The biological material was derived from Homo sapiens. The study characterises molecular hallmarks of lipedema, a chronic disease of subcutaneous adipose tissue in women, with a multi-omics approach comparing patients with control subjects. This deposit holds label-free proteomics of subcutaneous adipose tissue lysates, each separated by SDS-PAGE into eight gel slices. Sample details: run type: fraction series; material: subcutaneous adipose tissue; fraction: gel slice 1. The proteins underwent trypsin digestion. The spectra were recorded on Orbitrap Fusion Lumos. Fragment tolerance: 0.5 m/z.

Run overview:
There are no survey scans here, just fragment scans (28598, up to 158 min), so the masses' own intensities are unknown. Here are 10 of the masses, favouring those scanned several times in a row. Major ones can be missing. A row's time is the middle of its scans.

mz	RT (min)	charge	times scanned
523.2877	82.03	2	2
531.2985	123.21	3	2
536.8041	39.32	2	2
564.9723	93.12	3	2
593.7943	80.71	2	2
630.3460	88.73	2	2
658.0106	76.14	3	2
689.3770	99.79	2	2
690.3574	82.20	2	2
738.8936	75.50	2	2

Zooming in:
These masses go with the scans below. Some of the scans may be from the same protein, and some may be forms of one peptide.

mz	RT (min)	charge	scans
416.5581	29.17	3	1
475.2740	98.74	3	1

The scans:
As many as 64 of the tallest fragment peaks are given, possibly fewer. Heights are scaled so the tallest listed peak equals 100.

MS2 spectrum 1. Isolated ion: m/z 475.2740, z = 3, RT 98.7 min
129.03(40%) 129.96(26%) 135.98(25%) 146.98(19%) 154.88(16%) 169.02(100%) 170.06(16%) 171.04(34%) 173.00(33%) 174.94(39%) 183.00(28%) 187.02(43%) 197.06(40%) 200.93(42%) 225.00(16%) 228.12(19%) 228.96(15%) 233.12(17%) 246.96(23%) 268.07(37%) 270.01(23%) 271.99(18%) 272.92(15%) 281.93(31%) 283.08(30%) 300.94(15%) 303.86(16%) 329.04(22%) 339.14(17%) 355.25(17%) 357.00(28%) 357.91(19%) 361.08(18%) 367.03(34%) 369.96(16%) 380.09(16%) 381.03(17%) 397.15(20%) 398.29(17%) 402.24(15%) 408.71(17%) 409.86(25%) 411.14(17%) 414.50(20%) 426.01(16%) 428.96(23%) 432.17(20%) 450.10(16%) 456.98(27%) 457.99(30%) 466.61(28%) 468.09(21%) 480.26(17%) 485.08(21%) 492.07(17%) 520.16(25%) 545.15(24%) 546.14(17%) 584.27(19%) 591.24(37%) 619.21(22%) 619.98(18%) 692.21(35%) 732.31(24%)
Labelled peaks: 129.03: a1, 135.98: Y immonium, 174.94: y1, 270.01: b2, 357.00: b3, 367.03: b6²⁺, 432.17: y3, 520.16: b4, 545.15: y4, 619.21: b5, 692.21: y5, 732.31: b6
Likeliest peptide: RLSYVLFIQER
Match probability: 0.99

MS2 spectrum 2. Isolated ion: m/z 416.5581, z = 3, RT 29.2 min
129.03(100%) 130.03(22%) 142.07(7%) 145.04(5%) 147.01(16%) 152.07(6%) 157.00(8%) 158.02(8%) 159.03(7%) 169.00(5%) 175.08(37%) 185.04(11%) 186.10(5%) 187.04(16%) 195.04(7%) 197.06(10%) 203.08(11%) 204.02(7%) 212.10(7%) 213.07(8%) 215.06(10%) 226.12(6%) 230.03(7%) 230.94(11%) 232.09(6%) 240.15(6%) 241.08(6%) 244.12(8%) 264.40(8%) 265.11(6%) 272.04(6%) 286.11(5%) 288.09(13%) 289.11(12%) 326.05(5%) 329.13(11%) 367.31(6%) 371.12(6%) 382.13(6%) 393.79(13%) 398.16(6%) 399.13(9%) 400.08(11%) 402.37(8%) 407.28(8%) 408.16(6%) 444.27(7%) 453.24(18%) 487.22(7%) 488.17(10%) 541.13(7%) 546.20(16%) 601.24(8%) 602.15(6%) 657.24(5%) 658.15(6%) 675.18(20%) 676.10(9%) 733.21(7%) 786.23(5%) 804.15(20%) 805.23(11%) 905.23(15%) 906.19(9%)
Labelled peaks: 157.00: y1-H2O, 158.02: y1-NH3, 175.08: y1, 212.10: b2-H2O, 213.07: b2-NH3, 230.03: b2, 272.04: y2-NH3, 326.05: b3-NH3, 329.13: y5-H2O²⁺, 393.79: y6-H2O²⁺, 399.13: y3-H2O, 400.08: y3-NH3, 453.24: y7²⁺, 546.20: y4, 675.18: y5, 676.10: y5+i, 804.15: y6, 805.23: y6+i, 905.23: y7, 906.19: y7+i
Likeliest peptide: TKLTEEEKNR
Match probability: 0.90
Next best: SVSVAAGESATLR [0.05]

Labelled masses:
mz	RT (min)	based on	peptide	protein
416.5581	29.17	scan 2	TKLTEEEKNR	-
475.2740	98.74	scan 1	RLSYVLFIQER	GPAM